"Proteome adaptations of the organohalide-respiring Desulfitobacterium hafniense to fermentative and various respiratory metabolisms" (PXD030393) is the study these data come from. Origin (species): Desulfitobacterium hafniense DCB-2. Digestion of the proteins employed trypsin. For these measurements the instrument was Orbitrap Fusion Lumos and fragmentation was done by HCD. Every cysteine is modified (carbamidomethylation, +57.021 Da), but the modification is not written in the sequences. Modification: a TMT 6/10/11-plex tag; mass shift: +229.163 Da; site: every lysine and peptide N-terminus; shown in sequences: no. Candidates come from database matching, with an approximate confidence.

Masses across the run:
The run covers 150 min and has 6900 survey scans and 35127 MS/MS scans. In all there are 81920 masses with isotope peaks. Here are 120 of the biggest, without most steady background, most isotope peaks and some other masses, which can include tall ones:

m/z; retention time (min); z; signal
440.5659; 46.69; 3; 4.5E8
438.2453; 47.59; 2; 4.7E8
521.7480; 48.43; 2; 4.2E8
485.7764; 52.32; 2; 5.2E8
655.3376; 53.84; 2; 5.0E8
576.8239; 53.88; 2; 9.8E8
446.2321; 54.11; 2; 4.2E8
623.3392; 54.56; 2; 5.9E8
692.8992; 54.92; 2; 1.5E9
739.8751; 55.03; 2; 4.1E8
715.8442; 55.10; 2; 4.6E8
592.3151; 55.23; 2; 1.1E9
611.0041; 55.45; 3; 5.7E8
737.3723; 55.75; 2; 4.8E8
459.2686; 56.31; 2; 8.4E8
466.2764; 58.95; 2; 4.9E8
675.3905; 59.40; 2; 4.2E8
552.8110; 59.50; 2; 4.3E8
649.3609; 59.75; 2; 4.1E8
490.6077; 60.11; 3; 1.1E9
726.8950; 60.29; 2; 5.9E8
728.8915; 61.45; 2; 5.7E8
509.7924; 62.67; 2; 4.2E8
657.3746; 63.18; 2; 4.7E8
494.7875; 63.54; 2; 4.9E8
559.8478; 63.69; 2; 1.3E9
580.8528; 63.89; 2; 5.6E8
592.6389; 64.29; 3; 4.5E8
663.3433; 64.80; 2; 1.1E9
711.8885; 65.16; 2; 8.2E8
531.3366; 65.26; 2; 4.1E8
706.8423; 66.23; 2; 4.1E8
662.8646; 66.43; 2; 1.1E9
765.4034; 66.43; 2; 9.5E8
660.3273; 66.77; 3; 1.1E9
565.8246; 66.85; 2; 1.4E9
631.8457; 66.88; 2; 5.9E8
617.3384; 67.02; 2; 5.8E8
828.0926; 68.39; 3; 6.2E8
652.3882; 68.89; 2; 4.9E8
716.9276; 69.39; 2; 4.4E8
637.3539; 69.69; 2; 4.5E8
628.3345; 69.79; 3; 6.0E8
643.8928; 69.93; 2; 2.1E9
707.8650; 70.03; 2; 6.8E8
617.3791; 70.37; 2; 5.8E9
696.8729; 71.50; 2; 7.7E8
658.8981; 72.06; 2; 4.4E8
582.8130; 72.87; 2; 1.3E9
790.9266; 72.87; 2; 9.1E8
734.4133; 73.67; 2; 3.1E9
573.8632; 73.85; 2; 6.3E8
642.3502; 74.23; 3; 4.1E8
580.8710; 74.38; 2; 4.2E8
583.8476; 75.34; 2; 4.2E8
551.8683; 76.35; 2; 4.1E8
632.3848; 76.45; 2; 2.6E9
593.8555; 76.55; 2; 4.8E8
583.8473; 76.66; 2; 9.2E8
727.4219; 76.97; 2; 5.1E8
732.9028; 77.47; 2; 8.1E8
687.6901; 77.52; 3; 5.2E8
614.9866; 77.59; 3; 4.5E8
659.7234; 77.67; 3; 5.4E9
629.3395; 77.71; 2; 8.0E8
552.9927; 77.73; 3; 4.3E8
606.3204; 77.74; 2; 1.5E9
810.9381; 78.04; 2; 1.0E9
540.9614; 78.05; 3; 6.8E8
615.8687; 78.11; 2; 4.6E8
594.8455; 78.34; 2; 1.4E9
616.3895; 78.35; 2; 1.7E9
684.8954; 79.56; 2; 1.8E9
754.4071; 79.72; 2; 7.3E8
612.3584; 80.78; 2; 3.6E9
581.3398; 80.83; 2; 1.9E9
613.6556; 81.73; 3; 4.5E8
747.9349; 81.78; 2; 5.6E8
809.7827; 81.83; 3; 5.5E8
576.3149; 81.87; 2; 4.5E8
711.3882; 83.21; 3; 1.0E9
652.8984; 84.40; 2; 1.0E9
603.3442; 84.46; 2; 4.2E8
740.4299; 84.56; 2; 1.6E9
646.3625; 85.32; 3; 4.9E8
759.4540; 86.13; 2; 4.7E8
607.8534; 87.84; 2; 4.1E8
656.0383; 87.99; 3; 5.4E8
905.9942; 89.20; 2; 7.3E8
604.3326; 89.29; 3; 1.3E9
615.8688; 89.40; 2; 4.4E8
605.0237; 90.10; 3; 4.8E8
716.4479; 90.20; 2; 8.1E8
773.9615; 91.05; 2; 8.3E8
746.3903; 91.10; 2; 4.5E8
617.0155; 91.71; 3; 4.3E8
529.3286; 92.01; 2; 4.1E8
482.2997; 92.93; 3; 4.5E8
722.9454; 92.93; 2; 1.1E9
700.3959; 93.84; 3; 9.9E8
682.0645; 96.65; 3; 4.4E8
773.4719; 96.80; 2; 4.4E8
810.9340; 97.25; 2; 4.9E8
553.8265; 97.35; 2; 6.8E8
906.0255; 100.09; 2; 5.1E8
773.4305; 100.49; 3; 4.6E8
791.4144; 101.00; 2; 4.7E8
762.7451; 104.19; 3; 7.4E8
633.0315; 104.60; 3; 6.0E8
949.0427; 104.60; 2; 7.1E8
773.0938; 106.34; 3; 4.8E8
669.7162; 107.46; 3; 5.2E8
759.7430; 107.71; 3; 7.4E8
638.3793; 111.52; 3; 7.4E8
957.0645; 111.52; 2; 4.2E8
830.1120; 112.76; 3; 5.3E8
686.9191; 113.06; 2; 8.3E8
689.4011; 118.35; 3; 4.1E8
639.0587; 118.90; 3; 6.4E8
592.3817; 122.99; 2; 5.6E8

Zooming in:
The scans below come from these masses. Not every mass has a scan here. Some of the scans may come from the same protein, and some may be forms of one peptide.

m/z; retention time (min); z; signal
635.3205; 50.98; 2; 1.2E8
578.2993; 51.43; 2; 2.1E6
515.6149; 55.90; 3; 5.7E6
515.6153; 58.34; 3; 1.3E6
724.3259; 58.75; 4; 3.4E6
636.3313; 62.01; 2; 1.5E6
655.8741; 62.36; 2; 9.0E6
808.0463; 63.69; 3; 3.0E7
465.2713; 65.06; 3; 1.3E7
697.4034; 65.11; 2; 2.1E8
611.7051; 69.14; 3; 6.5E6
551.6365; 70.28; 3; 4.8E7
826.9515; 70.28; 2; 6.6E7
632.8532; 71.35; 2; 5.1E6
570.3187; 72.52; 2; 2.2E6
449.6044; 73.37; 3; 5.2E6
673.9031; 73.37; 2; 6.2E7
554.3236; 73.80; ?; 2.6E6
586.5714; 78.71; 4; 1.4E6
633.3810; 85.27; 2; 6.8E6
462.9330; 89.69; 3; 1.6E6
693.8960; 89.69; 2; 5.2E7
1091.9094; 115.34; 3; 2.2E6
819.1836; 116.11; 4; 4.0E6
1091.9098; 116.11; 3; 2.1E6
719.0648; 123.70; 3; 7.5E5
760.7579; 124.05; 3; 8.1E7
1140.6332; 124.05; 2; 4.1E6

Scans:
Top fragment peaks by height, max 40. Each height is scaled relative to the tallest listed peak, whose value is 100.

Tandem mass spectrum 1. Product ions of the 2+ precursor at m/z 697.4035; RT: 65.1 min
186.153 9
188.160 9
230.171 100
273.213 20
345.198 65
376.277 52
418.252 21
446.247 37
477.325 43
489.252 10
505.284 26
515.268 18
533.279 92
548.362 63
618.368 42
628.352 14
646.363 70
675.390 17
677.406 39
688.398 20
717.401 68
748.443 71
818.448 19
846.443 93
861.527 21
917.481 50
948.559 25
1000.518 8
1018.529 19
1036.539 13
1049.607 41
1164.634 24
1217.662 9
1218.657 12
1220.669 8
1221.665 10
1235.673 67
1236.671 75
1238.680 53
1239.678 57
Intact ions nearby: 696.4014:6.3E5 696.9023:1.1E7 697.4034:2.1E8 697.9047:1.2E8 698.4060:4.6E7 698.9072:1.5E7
Potential peptides:
#1 DTSIAEATK, probability 99%
Assigned peaks:
- cleaved tag, 230.171
- b(1), 345.198
- y(1), 376.277
- a(2), 418.252
- b(2), 446.247
- y(2), 477.325
- a(3), 505.284
- b(3)-H2O, 515.268
- b(3), 533.279
- y(3), 548.362
- a(4), 618.368
- b(4)-H2O, 628.352
- b(4), 646.363
- y(4), 677.406
- parent-H2O(2+), 688.398
- b(5), 717.401
- y(5), 748.443
- a(6), 818.448
- b(6), 846.443
- y(6), 861.527
- b(7), 917.481
- y(7), 948.559
- b(8)-H2O, 1000.518
- b(8), 1018.529
- y(8), 1049.607

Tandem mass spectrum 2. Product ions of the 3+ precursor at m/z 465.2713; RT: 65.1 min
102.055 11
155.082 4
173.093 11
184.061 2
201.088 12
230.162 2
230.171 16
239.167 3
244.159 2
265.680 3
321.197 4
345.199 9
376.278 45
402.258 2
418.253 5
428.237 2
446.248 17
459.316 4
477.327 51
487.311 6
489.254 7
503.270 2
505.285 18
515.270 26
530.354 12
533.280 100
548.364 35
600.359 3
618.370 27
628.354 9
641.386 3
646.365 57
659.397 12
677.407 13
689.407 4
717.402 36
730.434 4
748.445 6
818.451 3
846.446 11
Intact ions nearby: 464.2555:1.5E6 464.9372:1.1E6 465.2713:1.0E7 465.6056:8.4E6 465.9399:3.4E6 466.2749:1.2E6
Same neutral mass as scan 1, in a different charge state and at about the same time. Recurring here: scan 1's b(4), b(5), b(6), y(1), y(2), y(3), y(4) and y(5).
Potential peptides:
#1 DTSIAEATK, probability 99%
Assigned peaks:
- immonium E, 102.055
- int. AT-H2O, 155.082
- int. AT, 173.093
- int. AE, 201.088
- y(2)-H2O(2+), 230.162
- cleaved tag, 230.171
- y(2)(2+), 239.167
- y(3)-H2O(2+), 265.680
- b(1), 345.199
- y(1), 376.278
- a(2), 418.253
- b(2)-H2O, 428.237
- b(2), 446.248
- y(2)-H2O, 459.316
- y(2), 477.327
- a(3), 505.285
- b(3)-H2O, 515.270
- y(3)-H2O, 530.354
- b(3), 533.280
- y(3), 548.364
- a(4), 618.370
- b(4)-H2O, 628.354
- b(4), 646.365
- y(4)-H2O, 659.397
- y(4), 677.407
- a(5), 689.407
- b(5), 717.402
- y(5)-H2O, 730.434
- y(5), 748.445
- a(6), 818.451
- b(6), 846.446

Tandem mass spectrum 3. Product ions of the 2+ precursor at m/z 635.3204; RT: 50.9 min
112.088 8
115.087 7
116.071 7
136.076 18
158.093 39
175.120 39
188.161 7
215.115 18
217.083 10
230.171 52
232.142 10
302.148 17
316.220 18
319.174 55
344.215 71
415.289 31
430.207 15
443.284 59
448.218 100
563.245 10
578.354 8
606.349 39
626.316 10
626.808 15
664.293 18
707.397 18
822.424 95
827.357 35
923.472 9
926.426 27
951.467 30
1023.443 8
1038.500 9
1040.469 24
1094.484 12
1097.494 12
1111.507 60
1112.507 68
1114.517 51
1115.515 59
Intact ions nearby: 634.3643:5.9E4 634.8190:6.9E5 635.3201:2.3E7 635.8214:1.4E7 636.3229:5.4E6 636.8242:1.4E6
Potential peptides:
#1 NVYTDESGR, probability 99%
Assigned peaks:
- immonium R-NH3, 112.088
- immonium Y, 136.076
- y(1)-NH3, 158.093
- y(1), 175.120
- y(2)-NH3, 215.115
- int. TD, 217.083
- cleaved tag, 230.171
- y(2), 232.142
- y(3)-NH3, 302.148
- a(1), 316.220
- y(3), 319.174
- b(1), 344.215
- a(2), 415.289
- y(4)-H2O, 430.207
- b(2), 443.284
- y(4), 448.218
- y(5), 563.245
- a(3), 578.354
- b(3), 606.349
- parent-H2O(2+), 626.316
- parent-NH3(2+), 626.808
- y(6), 664.293
- b(4), 707.397
- b(5), 822.424
- y(7), 827.357
- a(6), 923.472
- y(8), 926.426
- b(6), 951.467
- b(7), 1038.500

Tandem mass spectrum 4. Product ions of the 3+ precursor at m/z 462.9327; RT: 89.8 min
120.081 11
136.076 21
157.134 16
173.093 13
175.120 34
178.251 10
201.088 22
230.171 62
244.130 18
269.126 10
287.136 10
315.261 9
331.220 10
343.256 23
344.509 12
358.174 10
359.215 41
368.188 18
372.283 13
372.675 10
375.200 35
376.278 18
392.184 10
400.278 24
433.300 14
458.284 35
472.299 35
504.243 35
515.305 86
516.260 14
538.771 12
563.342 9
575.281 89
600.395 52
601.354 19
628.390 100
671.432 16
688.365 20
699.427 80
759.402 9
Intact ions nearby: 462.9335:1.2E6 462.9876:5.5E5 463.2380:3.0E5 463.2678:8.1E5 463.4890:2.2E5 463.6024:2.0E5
Potential peptides:
#1 LDGLAIAEAER, probability 99%
Assigned peaks:
- int. AE-CO, 173.093
- y(1), 175.120
- int. AE, 201.088
- cleaved tag, 230.171
- y(2)-NH3, 287.136
- a(1), 315.261
- b(1), 343.256
- y(3)-NH3, 358.174
- y(3), 375.200
- b(2), 458.284
- y(4), 504.243
- b(3), 515.305
- y(5), 575.281
- a(4), 600.395
- b(4), 628.390
- a(5), 671.432
- y(6), 688.365
- b(5), 699.427
- y(7), 759.402

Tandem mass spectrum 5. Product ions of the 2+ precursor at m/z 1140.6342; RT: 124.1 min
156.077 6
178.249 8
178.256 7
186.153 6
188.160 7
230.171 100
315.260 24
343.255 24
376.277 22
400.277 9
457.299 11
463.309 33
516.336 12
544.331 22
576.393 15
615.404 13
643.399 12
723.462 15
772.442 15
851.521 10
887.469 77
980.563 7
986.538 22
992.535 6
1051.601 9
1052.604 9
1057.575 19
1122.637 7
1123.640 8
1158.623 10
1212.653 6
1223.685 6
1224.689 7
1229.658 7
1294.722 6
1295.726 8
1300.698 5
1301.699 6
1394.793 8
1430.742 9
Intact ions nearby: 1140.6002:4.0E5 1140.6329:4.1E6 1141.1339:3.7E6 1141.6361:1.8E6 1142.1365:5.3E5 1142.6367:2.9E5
Potential peptides:
#1 IGGSVEDVATAAEQFLSK, probability 99%
Assigned peaks:
- cleaved tag, 230.171
- a(1), 315.260
- b(1), 343.255
- y(1), 376.277
- b(2), 400.277
- b(3), 457.299
- y(2), 463.309
- a(4), 516.336
- b(4), 544.331
- y(3), 576.393
- a(5), 615.404
- b(5), 643.399
- y(4), 723.462
- b(6), 772.442
- y(5), 851.521
- b(7), 887.469
- y(6), 980.563
- b(8), 986.538
- y(7), 1051.601
- y(7) isotope, 1052.604
- b(9), 1057.575
- y(8), 1122.637
- y(8) isotope, 1123.640
- b(10), 1158.623
- y(9), 1223.685
- y(9) isotope, 1224.689
- b(11), 1229.658
- y(10), 1294.722
- y(10) isotope, 1295.726
- b(12), 1300.698
- b(12) isotope, 1301.699

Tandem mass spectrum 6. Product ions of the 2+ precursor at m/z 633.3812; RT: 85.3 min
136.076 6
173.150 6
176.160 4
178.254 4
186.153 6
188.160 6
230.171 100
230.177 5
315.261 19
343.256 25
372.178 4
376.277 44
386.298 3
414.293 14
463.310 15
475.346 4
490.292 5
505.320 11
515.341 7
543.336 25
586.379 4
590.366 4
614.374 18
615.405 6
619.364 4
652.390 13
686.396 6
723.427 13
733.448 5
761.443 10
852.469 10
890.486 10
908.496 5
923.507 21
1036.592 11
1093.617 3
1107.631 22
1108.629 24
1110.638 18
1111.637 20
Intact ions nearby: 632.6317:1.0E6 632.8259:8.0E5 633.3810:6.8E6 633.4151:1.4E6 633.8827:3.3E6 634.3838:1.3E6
Potential peptides:
#1 LAEAFEK, probability 99%
Assigned peaks:
- cleaved tag, 230.171
- a(1), 315.261
- b(1), 343.256
- y(1), 376.277
- a(2), 386.298
- b(2), 414.293
- y(2), 505.320
- a(3), 515.341
- b(3), 543.336
- a(4), 586.379
- b(4), 614.374
- y(3), 652.390
- y(4), 723.427
- a(5), 733.448
- b(5), 761.443
- y(5), 852.469
- b(6), 890.486
- y(6), 923.507

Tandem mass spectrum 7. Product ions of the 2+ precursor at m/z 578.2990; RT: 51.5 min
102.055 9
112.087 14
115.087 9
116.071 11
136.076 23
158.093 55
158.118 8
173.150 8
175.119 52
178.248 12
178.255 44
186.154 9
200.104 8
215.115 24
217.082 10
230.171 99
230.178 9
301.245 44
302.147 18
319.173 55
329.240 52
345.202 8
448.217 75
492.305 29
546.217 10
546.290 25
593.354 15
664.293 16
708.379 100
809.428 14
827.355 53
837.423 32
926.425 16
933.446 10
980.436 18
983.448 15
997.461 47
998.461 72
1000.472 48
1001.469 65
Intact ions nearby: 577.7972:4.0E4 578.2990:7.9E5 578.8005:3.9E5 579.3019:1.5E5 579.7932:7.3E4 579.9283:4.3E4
Against scan 3, the neutral mass is about 114.04 Da lighter. The peaks in common include scan 3's y(1), y(3), y(4), y(6) and y(7). Shifted by that mass: scan 3's b(2) to 329.240 (b(1) here), b(3) to 492.305 (b(2) here), b(4) to 593.354 (b(3) here), b(5) to 708.379 (b(4) here), b(6) to 837.423 (b(5) here).
Potential peptides:
#1 VYTDESGR, probability 99%
Assigned peaks:
- immonium E, 102.055
- immonium R-NH3, 112.087
- immonium Y, 136.076
- y(1)-NH3, 158.093
- y(1), 175.119
- y(2)-NH3, 215.115
- int. TD, 217.082
- cleaved tag, 230.171
- a(1), 301.245
- y(3)-NH3, 302.147
- y(3), 319.173
- b(1), 329.240
- y(4), 448.217
- b(2), 492.305
- y(5)-NH3, 546.217
- b(3), 593.354
- y(6), 664.293
- b(4), 708.379
- a(5), 809.428
- y(7), 827.355
- b(5), 837.423

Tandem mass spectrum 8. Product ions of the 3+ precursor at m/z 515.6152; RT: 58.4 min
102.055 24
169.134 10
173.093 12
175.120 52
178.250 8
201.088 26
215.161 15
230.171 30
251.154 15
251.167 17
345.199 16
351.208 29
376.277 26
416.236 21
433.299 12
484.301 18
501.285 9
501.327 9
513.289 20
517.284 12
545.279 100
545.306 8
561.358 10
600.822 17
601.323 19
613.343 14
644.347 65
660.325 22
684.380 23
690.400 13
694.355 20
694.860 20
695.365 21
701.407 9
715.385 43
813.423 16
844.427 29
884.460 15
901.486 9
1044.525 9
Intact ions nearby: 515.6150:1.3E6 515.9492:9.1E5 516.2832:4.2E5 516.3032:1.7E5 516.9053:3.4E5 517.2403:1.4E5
Potential peptides:
#1 RDAEVAEAEAVR, probability 90%
Assigned peaks:
- immonium E, 102.055
- y(1), 175.120
- cleaved tag, 230.171
- b(2)(2+), 251.154
- y(5), 545.306
- y(10), 1044.525

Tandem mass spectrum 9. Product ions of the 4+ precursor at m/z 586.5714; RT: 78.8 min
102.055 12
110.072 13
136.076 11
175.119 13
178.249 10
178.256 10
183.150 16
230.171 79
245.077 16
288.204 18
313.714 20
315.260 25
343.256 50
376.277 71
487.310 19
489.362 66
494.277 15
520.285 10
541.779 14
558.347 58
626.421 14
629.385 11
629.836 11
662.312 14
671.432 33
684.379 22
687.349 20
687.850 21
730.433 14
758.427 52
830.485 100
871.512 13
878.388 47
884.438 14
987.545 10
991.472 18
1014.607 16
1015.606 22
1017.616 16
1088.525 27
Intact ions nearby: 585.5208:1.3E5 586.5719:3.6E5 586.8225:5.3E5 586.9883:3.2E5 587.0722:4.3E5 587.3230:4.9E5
Potential peptides:
#1 QLTGEIVDAAEPEDKNR, probability 85%
Assigned peaks:
- immonium E, 102.055
- y(1), 175.119
- cleaved tag, 230.171
- y(6)(2+), 494.277
- b(4), 629.385
- y(9)(2+), 629.836
- y(10)(2+), 687.349
- y(10)(2+) isotope, 687.850
- a(5), 730.433
- b(5), 758.427
- b(6), 871.512
- y(6), 987.545

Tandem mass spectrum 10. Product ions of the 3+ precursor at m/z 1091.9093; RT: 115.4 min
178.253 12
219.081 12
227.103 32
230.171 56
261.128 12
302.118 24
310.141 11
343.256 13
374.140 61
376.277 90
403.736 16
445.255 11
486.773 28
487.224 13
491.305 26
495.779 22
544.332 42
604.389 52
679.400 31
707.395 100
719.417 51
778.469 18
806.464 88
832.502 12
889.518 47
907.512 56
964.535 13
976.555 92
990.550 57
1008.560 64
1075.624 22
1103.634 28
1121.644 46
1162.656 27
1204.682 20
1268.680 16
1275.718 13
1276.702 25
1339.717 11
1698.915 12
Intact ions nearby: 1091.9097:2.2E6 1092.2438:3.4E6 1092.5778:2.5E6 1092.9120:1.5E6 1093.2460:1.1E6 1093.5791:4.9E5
Potential peptides:
#1 LSNYVTTLM[Oxidation]ATAPEM[Oxidation]LNSVSGIDLDK, probability 99%
Assigned peaks:
- int. M[Oxidation]A, 219.081
- int. PE, 227.103
- cleaved tag, 230.171
- int. LM[Oxidation], 261.128
- b(1), 343.256
- int. PEM[Oxidation], 374.140
- y(1), 376.277
- int. PEM[Oxidation]L, 487.224
- y(2), 491.305
- b(3), 544.332
- y(3), 604.389
- a(4), 679.400
- b(4), 707.395
- y(4), 719.417
- a(5), 778.469
- b(5), 806.464
- y(5), 832.502
- y(6), 889.518
- b(6), 907.512
- y(7), 976.555
- b(7)-H2O, 990.550
- b(7), 1008.560
- y(8), 1075.624
- b(8)-H2O, 1103.634
- b(8), 1121.644
- y(9), 1162.656
- b(9)-CH4SO, 1204.682
- b(9), 1268.680
- b(10)-CH4SO, 1275.718
- y(10), 1276.702
- b(10), 1339.717
- y(14)-CH4SO, 1698.915

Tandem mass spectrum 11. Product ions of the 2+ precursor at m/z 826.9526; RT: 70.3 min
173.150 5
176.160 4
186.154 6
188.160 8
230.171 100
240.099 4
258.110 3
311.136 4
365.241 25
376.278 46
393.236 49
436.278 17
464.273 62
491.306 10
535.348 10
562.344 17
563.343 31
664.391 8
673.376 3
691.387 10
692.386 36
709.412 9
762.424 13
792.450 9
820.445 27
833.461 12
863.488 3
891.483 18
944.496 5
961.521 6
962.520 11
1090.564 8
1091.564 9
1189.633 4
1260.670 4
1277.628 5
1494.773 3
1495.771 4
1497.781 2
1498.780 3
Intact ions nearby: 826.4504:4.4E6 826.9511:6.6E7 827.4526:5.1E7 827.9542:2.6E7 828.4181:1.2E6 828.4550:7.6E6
Potential peptides:
#1 YAVEQAAEADK, probability 99%
Assigned peaks:
- cleaved tag, 230.171
- int. EQ-H2O, 240.099
- int. EQ, 258.110
- a(1), 365.241
- y(1), 376.278
- b(1), 393.236
- a(2), 436.278
- b(2), 464.273
- y(2), 491.306
- a(3), 535.348
- y(3), 562.344
- b(3), 563.343
- a(4), 664.391
- y(4)-H2O, 673.376
- y(4), 691.387
- b(4), 692.386
- y(5), 762.424
- a(5), 792.450
- b(5), 820.445
- y(6), 833.461
- a(6), 863.488
- b(6), 891.483
- y(7), 961.521
- b(7), 962.520
- y(8), 1090.564
- b(8), 1091.564
- y(9), 1189.633
- y(10), 1260.670
- b(10), 1277.628

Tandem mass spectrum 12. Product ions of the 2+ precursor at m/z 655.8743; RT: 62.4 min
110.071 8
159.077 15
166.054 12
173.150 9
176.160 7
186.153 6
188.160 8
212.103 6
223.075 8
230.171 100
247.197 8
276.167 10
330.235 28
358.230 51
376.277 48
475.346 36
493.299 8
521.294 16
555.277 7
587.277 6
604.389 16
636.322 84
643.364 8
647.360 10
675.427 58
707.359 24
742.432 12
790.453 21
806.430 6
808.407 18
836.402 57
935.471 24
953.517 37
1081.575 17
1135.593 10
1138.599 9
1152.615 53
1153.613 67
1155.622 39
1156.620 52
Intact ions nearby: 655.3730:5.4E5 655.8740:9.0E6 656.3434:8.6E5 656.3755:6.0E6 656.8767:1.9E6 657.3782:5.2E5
Potential peptides:
#1 QYDAEVK, probability 99%
Assigned peaks:
- cleaved tag, 230.171
- a(1), 330.235
- b(1), 358.230
- y(1), 376.277
- y(2), 475.346
- a(2), 493.299
- b(2), 521.294
- y(3), 604.389
- b(3), 636.322
- parent-NH3(2+), 647.360
- y(4), 675.427
- b(4), 707.359
- y(5), 790.453
- a(5), 808.407
- b(5), 836.402
- b(6), 935.471
- y(6), 953.517

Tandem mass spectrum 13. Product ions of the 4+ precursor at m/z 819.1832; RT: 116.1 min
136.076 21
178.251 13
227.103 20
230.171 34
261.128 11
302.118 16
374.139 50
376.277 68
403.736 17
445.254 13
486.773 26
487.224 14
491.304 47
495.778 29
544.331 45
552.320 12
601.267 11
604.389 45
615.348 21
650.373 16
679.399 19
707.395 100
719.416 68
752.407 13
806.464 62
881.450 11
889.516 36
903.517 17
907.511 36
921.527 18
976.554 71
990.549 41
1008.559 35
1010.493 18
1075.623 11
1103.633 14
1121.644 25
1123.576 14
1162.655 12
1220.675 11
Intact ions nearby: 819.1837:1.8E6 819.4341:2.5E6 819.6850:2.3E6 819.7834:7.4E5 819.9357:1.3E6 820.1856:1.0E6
The same neutral mass as scan 10, at another charge. Recurring here: that scan's y(1), y(2), y(3), y(4), y(6), y(7), y(8) and y(9).
Potential peptides:
#1 LSNYVTTLM[Oxidation]ATAPEM[Oxidation]LNSVSGIDLDK, probability 99%
Assigned peaks:
- immonium Y, 136.076
- int. PE, 227.103
- cleaved tag, 230.171
- int. LM[Oxidation], 261.128
- int. PEM[Oxidation], 374.139
- y(1), 376.277
- int. PEM[Oxidation]L, 487.224
- y(2), 491.304
- b(3), 544.331
- int. PEM[Oxidation]LN, 601.267
- y(3), 604.389
- a(4), 679.399
- b(4), 707.395
- y(4), 719.416
- b(5), 806.464
- y(6), 889.516
- b(6), 907.511
- y(7), 976.554
- b(7)-H2O, 990.549
- b(7), 1008.559
- y(8), 1075.623
- b(8)-H2O, 1103.633
- b(8), 1121.644
- y(9), 1162.655

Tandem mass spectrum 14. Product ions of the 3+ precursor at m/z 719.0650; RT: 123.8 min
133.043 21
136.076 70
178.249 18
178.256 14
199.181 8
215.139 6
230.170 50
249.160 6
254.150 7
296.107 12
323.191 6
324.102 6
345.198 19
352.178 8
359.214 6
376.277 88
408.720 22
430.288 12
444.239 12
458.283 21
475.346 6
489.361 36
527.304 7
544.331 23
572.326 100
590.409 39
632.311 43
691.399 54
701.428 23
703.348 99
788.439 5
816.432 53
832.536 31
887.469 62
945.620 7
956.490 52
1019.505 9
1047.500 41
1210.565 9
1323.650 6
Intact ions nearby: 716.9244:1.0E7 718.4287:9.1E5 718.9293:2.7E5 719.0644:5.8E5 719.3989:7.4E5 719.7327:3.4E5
Potential peptides:
#1 EASDALACYLIETLK, probability 99%
Assigned peaks:
- immonium C(cam), 133.043
- immonium Y, 136.076
- int. TL, 215.139
- cleaved tag, 230.170
- int. CY-CO, 296.107
- int. CY, 324.102
- b(1), 359.214
- y(1), 376.277
- y(2), 489.361
- y(3), 590.409
- b(4), 632.311
- b(5), 703.348
- a(6), 788.439
- b(6), 816.432
- y(5), 832.536
- b(7), 887.469
- y(6), 945.620
- a(8), 1019.505
- b(8), 1047.500
- b(9), 1210.565
- b(10), 1323.650

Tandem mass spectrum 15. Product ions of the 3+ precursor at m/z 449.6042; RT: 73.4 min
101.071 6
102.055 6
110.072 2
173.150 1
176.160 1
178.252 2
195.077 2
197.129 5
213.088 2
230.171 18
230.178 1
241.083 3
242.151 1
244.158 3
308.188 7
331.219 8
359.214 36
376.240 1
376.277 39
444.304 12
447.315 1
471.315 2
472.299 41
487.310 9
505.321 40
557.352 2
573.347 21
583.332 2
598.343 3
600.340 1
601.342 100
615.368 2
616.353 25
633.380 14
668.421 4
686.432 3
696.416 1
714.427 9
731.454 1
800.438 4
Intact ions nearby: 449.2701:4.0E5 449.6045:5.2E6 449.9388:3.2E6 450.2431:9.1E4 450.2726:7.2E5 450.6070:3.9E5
Potential peptides:
#1 EIEIQEK, probability 99%
Assigned peaks:
- immonium Q, 101.071
- immonium E, 102.055
- cleaved tag, 230.171
- int. IQ, 242.151
- y(2)-H2O(2+), 244.158
- y(3)-H2O(2+), 308.188
- a(1), 331.219
- b(1), 359.214
- y(1), 376.277
- a(2), 444.304
- b(2), 472.299
- y(2)-H2O, 487.310
- y(2), 505.321
- a(3), 573.347
- b(3)-H2O, 583.332
- b(3), 601.342
- y(3)-H2O, 615.368
- y(3)-NH3, 616.353
- y(3), 633.380
- a(4), 686.432
- b(4)-H2O, 696.416
- b(4), 714.427

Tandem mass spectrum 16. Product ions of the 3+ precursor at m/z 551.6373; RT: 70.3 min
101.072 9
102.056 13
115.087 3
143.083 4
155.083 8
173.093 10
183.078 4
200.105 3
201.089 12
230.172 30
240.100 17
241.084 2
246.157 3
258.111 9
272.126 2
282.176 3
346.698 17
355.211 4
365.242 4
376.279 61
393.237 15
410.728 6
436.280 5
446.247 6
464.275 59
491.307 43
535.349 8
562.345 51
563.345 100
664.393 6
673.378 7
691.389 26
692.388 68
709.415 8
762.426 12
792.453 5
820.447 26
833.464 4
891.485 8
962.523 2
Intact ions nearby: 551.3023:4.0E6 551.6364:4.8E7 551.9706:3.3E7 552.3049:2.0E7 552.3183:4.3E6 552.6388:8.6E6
The same neutral mass as scan 11, in a different charge state and at about the same time. Shared peaks include scan 11's b(6), b(7), y(1), y(2), y(3), y(4), y(5) and y(6).
Potential peptides:
#1 YAVEQAAEADK, probability 99%
Assigned peaks:
- immonium Q, 101.072
- immonium E, 102.056
- int. AA-CO, 115.087
- int. AA, 143.083
- int. AE-CO, 173.093
- int. AE-H2O, 183.078
- int. QA, 200.105
- int. AE, 201.089
- cleaved tag, 230.172
- int. EQ-H2O, 240.100
- y(2)(2+), 246.157
- int. EQ, 258.111
- int. AAE, 272.126
- a(1), 365.242
- y(1), 376.279
- b(1), 393.237
- a(2), 436.280
- b(2), 464.275
- y(2), 491.307
- a(3), 535.349
- y(3), 562.345
- b(3), 563.345
- a(4), 664.393
- y(4)-H2O, 673.378
- y(4), 691.389
- b(4), 692.388
- y(5), 762.426
- a(5), 792.453
- b(5), 820.447
- y(6), 833.464
- b(6), 891.485
- b(7), 962.523

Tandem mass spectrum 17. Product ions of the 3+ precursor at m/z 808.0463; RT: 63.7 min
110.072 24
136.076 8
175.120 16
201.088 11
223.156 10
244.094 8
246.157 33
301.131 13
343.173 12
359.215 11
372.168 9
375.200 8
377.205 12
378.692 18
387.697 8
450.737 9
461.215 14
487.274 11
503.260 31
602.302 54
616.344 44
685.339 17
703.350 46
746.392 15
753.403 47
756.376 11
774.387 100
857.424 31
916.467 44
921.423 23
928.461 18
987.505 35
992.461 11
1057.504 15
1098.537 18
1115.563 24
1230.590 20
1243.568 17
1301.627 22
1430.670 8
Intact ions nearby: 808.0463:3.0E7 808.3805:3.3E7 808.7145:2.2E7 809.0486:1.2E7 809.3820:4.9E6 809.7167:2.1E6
Potential peptides:
#1 EQDTAM[Oxidation]AEADQAYHIQEAR, probability 99%
Assigned peaks:
- immonium H, 110.072
- immonium Y, 136.076
- y(1), 175.120
- int. AE, 201.088
- int. QD, 244.094
- y(2), 246.157
- int. YH, 301.131
- b(1), 359.215
- int. AYH, 372.168
- y(3), 375.200
- y(6)(2+), 377.205
- b(2), 487.274
- y(4), 503.260
- b(3), 602.302
- y(5), 616.344
- b(4)-H2O, 685.339
- b(4), 703.350
- a(5), 746.392
- y(6), 753.403
- b(5)-H2O, 756.376
- b(5), 774.387
- b(6)-CH4SO, 857.424
- y(7), 916.467
- b(6), 921.423
- b(7)-CH4SO, 928.461
- y(8), 987.505
- b(7), 992.461
- b(8)-CH4SO, 1057.504
- y(9)-NH3, 1098.537
- y(9), 1115.563
- y(10), 1230.590
- b(10)-CH4SO, 1243.568
- y(11), 1301.627
- y(12), 1430.670

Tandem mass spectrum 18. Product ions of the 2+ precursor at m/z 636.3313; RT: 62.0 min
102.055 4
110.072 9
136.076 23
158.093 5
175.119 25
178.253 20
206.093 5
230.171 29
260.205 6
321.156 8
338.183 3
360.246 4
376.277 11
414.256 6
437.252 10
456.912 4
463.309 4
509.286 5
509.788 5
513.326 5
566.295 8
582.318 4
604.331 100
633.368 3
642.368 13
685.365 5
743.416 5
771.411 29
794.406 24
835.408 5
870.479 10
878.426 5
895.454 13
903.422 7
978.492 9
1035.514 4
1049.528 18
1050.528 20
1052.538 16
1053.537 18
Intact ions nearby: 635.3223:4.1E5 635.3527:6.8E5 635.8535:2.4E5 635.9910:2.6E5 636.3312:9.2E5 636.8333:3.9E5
Potential peptides:
#1 M[Oxidation]TVEEVYR, probability 99%
Assigned peaks:
- immonium E, 102.055
- immonium Y, 136.076
- y(1)-NH3, 158.093
- y(1), 175.119
- cleaved tag, 230.171
- y(2)-NH3, 321.156
- y(2), 338.183
- b(2)-CH4SO, 414.256
- y(3), 437.252
- b(3)-CH4SO, 513.326
- y(4), 566.295
- parent-CH4SO(2+), 604.331
- b(4)-CH4SO, 642.368
- b(5)-CH4SO, 771.411
- y(6), 794.406
- b(5), 835.408
- b(6)-CH4SO, 870.479
- y(7)-NH3, 878.426
- y(7), 895.454

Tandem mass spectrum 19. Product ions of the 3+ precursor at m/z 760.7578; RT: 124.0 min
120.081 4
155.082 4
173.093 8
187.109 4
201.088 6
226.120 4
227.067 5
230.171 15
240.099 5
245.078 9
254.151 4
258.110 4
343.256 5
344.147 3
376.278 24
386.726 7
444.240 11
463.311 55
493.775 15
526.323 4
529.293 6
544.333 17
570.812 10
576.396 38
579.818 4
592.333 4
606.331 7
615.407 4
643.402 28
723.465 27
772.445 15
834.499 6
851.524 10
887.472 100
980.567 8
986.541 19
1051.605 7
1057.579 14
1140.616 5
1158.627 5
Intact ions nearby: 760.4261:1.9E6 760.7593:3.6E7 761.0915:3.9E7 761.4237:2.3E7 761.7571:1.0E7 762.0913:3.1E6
The same neutral mass as scan 5, at another charge and at about the same time. Shared peaks include that scan's b(10), y(1), y(2), y(3), y(4), y(5), y(6) and y(7).
Potential peptides:
#1 IGGSVEDVATAAEQFLSK, probability 99%
Assigned peaks:
- immonium F, 120.081
- int. AT-H2O, 155.082
- int. AT, 173.093
- int. SV, 187.109
- int. AE, 201.088
- int. ED-H2O, 227.067
- cleaved tag, 230.171
- int. EQ-H2O, 240.099
- int. ED, 245.078
- int. EQ, 258.110
- b(1), 343.256
- int. VED, 344.147
- y(1), 376.278
- y(2), 463.311
- b(4)-H2O, 526.323
- b(4), 544.333
- y(3), 576.396
- a(5), 615.407
- b(5), 643.402
- y(4), 723.465
- b(6), 772.445
- y(5)-NH3, 834.499
- y(5), 851.524
- b(7), 887.472
- y(6), 980.567
- b(8), 986.541
- y(7), 1051.605
- b(9), 1057.579
- b(10)-H2O, 1140.616
- b(10), 1158.627

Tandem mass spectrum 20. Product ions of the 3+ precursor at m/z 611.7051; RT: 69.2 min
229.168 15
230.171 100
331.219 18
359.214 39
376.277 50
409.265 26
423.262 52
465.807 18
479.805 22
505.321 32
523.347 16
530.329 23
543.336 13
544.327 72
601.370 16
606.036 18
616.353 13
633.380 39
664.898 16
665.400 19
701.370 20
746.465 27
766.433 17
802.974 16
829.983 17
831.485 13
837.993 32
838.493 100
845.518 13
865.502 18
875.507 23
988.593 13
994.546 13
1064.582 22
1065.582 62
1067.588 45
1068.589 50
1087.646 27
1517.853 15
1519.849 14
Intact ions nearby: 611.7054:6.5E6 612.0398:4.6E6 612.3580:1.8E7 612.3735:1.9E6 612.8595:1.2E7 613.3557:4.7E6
Compared with scan 15, this peptide measures about 486.30 Da heavier. Shared peaks include scan 15's b(1), y(1), y(2) and y(3). Moved by the same mass: that scan's b(3) to 1087.646 (b(5) here).
Potential peptides:
#1 EKEIEIQEK, probability 99%
Assigned peaks:
- cleaved tag, 230.171
- a(1), 331.219
- b(1), 359.214
- y(1), 376.277
- b(3)(2+), 423.262
- b(4)(2+), 479.805
- y(2), 505.321
- b(5)(2+), 544.327
- parent-NH3(3+), 606.036
- y(3)-NH3, 616.353
- y(3), 633.380
- b(7)(2+), 664.898
- b(7)(2+) isotope, 665.400
- y(4), 746.465
- b(3), 845.518
- y(5), 875.507
- y(6), 988.593
- b(5), 1087.646

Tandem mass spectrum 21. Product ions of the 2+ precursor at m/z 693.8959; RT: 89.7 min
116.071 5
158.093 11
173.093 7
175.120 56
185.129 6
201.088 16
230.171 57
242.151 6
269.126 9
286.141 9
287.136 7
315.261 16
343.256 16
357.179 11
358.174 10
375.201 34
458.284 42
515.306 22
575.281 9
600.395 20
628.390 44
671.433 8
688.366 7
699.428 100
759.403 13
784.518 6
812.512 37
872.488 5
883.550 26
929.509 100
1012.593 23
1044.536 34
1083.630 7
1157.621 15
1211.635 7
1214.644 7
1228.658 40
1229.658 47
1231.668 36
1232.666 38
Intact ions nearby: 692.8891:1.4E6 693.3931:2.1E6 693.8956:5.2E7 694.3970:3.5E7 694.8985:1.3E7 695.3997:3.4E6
Same neutral mass as scan 4, in a different charge state and at about the same time. The peaks in common include that scan's b(3), b(4), b(5), y(1), y(3), y(5), y(6) and y(7).
Potential peptides:
#1 LDGLAIAEAER, probability 99%
Assigned peaks:
- y(1)-NH3, 158.093
- int. AE-CO, 173.093
- y(1), 175.120
- int. LA, 185.129
- int. AE, 201.088
- cleaved tag, 230.171
- int. GLA, 242.151
- int. DGL, 286.141
- y(2)-NH3, 287.136
- a(1), 315.261
- b(1), 343.256
- int. DGLA, 357.179
- y(3)-NH3, 358.174
- y(3), 375.201
- b(2), 458.284
- b(3), 515.306
- y(5), 575.281
- a(4), 600.395
- b(4), 628.390
- a(5), 671.433
- y(6), 688.366
- b(5), 699.428
- y(7), 759.403
- a(6), 784.518
- b(6), 812.512
- y(8), 872.488
- b(7), 883.550
- y(9), 929.509
- b(8), 1012.593
- y(10), 1044.536
- b(9), 1083.630

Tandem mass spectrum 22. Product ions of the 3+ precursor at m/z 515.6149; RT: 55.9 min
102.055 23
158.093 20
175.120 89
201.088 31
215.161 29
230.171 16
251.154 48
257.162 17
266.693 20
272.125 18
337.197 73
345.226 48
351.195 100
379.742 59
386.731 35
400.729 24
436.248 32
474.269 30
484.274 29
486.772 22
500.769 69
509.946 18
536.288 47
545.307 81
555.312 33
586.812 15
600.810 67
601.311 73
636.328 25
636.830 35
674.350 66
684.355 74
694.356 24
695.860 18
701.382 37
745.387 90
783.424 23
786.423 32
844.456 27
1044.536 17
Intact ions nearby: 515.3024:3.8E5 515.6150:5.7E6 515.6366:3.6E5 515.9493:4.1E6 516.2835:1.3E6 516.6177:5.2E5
Same precursor as scan 8, but 2 min earlier. Recurring here: scan 8's b(2)(2+), y(1), y(5) and y(10).
Potential peptides:
#1 RDAEVAEAEAVR, probability 99%
Assigned peaks:
- immonium E, 102.055
- y(1)-NH3, 158.093
- y(1), 175.120
- int. AE, 201.088
- cleaved tag, 230.171
- b(2)(2+), 251.154
- y(2)-NH3, 257.162
- int. AEA, 272.125
- y(3), 345.226
- b(4)(2+), 351.195
- b(5)(2+), 400.729
- b(6)(2+), 436.248
- y(4), 474.269
- b(2)-NH3, 484.274
- b(7)(2+), 500.769
- b(8)(2+), 536.288
- y(5), 545.307
- b(3)-NH3, 555.312
- b(9)(2+), 600.810
- b(9)(2+) isotope, 601.311
- b(10)(2+), 636.328
- b(10)(2+) isotope, 636.830
- y(6), 674.350
- b(4)-NH3, 684.355
- b(4), 701.382
- y(7), 745.387
- b(5)-NH3, 783.424
- y(8), 844.456
- y(10), 1044.536

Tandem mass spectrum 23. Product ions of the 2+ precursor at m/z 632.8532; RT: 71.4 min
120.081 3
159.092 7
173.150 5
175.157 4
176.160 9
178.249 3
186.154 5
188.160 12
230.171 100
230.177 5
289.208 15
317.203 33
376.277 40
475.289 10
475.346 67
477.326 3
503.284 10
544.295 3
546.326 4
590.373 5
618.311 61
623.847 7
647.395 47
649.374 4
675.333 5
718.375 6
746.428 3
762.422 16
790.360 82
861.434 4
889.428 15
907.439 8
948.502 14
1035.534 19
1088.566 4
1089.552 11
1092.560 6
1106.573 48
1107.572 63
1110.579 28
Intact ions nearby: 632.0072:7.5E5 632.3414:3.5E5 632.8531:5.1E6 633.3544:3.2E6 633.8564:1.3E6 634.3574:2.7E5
Potential peptides:
#1 SWDGDVK, probability 99%
Assigned peaks:
- immonium W, 159.092
- cleaved tag, 230.171
- a(1), 289.208
- b(1), 317.203
- y(1), 376.277
- a(2), 475.289
- y(2), 475.346
- b(2), 503.284
- y(3), 590.373
- b(3), 618.311
- parent-H2O(2+), 623.847
- y(4), 647.395
- b(4), 675.333
- y(5), 762.422
- b(5), 790.360
- a(6), 861.434
- b(6), 889.428
- y(6), 948.502

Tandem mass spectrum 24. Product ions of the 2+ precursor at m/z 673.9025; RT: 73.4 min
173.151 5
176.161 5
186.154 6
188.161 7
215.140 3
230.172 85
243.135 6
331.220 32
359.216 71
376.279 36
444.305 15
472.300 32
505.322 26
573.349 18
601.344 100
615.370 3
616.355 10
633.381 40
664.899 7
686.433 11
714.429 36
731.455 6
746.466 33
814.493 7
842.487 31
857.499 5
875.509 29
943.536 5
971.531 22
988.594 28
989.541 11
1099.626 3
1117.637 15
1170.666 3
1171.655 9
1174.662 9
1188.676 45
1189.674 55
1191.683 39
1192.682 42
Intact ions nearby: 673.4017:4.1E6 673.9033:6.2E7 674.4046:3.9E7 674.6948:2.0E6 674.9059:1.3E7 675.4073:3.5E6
Same neutral mass as scan 15, at another charge and at about the same time. The peaks in common include scan 15's b(1), b(2), b(3), b(4), y(1), y(2) and y(3).
Potential peptides:
#1 EIEIQEK, probability 99%
Assigned peaks:
- int. IE-CO, 215.140
- cleaved tag, 230.172
- int. IE, 243.135
- a(1), 331.220
- b(1), 359.216
- y(1), 376.279
- a(2), 444.305
- b(2), 472.300
- y(2), 505.322
- a(3), 573.349
- b(3), 601.344
- y(3)-H2O, 615.370
- y(3)-NH3, 616.355
- y(3), 633.381
- parent-H2O(2+), 664.899
- a(4), 686.433
- b(4), 714.429
- y(4), 746.466
- a(5), 814.493
- b(5), 842.487
- y(5)-H2O, 857.499
- y(5), 875.509
- a(6), 943.536
- b(6), 971.531
- y(6), 988.594

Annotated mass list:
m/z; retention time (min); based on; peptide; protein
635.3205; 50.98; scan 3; NVYTDESGR; Band 7 protein (B8G2I2)
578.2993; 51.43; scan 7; VYTDESGR; Band 7 protein (B8G2I2)
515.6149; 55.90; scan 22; RDAEVAEAEAVR; Band 7 protein (B8G2I2)
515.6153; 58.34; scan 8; RDAEVAEAEAVR; Band 7 protein (B8G2I2)
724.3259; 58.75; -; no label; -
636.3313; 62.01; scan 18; M[Oxidation]TVEEVYR; Band 7 protein (B8G2I2)
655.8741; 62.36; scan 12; QYDAEVK; Band 7 protein (B8G2I2)
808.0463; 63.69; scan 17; EQDTAM[Oxidation]AEADQAYHIQEAR; Band 7 protein (B8G2I2)
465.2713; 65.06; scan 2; DTSIAEATK; Band 7 protein (B8G2I2)
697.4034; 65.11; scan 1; DTSIAEATK; Band 7 protein (B8G2I2)
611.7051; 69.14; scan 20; EKEIEIQEK; Band 7 protein (B8G2I2)
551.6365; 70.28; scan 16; YAVEQAAEADK; Band 7 protein (B8G2I2)
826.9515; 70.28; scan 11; YAVEQAAEADK; Band 7 protein (B8G2I2)
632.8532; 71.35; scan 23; SWDGDVK; dltA
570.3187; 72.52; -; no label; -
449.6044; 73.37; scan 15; EIEIQEK; Band 7 protein (B8G2I2)
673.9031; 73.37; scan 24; EIEIQEK; Band 7 protein (B8G2I2)
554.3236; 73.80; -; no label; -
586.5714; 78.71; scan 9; QLTGEIVDAAEPEDKNR; Band 7 protein (B8G2I2)
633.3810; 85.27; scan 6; LAEAFEK; Band 7 protein (B8G2I2)
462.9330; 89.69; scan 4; LDGLAIAEAER; Band 7 protein (B8G2I2)
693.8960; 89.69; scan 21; LDGLAIAEAER; Band 7 protein (B8G2I2)
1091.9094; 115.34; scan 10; LSNYVTTLM[Oxidation]ATAPEM[Oxidation]LNSVSGIDLDK; Band 7 protein (B8G2I2)
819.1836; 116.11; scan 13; LSNYVTTLM[Oxidation]ATAPEM[Oxidation]LNSVSGIDLDK; Band 7 protein (B8G2I2)
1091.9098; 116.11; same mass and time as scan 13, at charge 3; LSNYVTTLM[Oxidation]ATAPEM[Oxidation]LNSVSGIDLDK; Band 7 protein (B8G2I2)
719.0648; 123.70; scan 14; EASDALACYLIETLK; dltA
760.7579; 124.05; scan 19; IGGSVEDVATAAEQFLSK; Band 7 protein (B8G2I2)
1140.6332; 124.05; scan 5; IGGSVEDVATAAEQFLSK; Band 7 protein (B8G2I2)

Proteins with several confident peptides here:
- Scans 1, 2, 3, 4, 5, 6, 7, 8, 9, 10, 11, 12, 13, 15, 16, 17, 18, 19, 20, 21, 22 and 24: 15 peptides of Band 7 protein (Dhaf_3314, B8G2I2). These scans cover residues 46-54, 108-125, 149-156, 208-219, 240-248, 260-278, 296-304, 312-318, 326-336, 363-373, 397-403, 448-473 and 477-493 of its 495 residues.
- Scans 14 and 23: 2 peptides of D-alanine--D-alanyl carrier protein ligase (dltA, B8FZF0). These scans cover residues 34-48 and 373-379 of its 506 residues.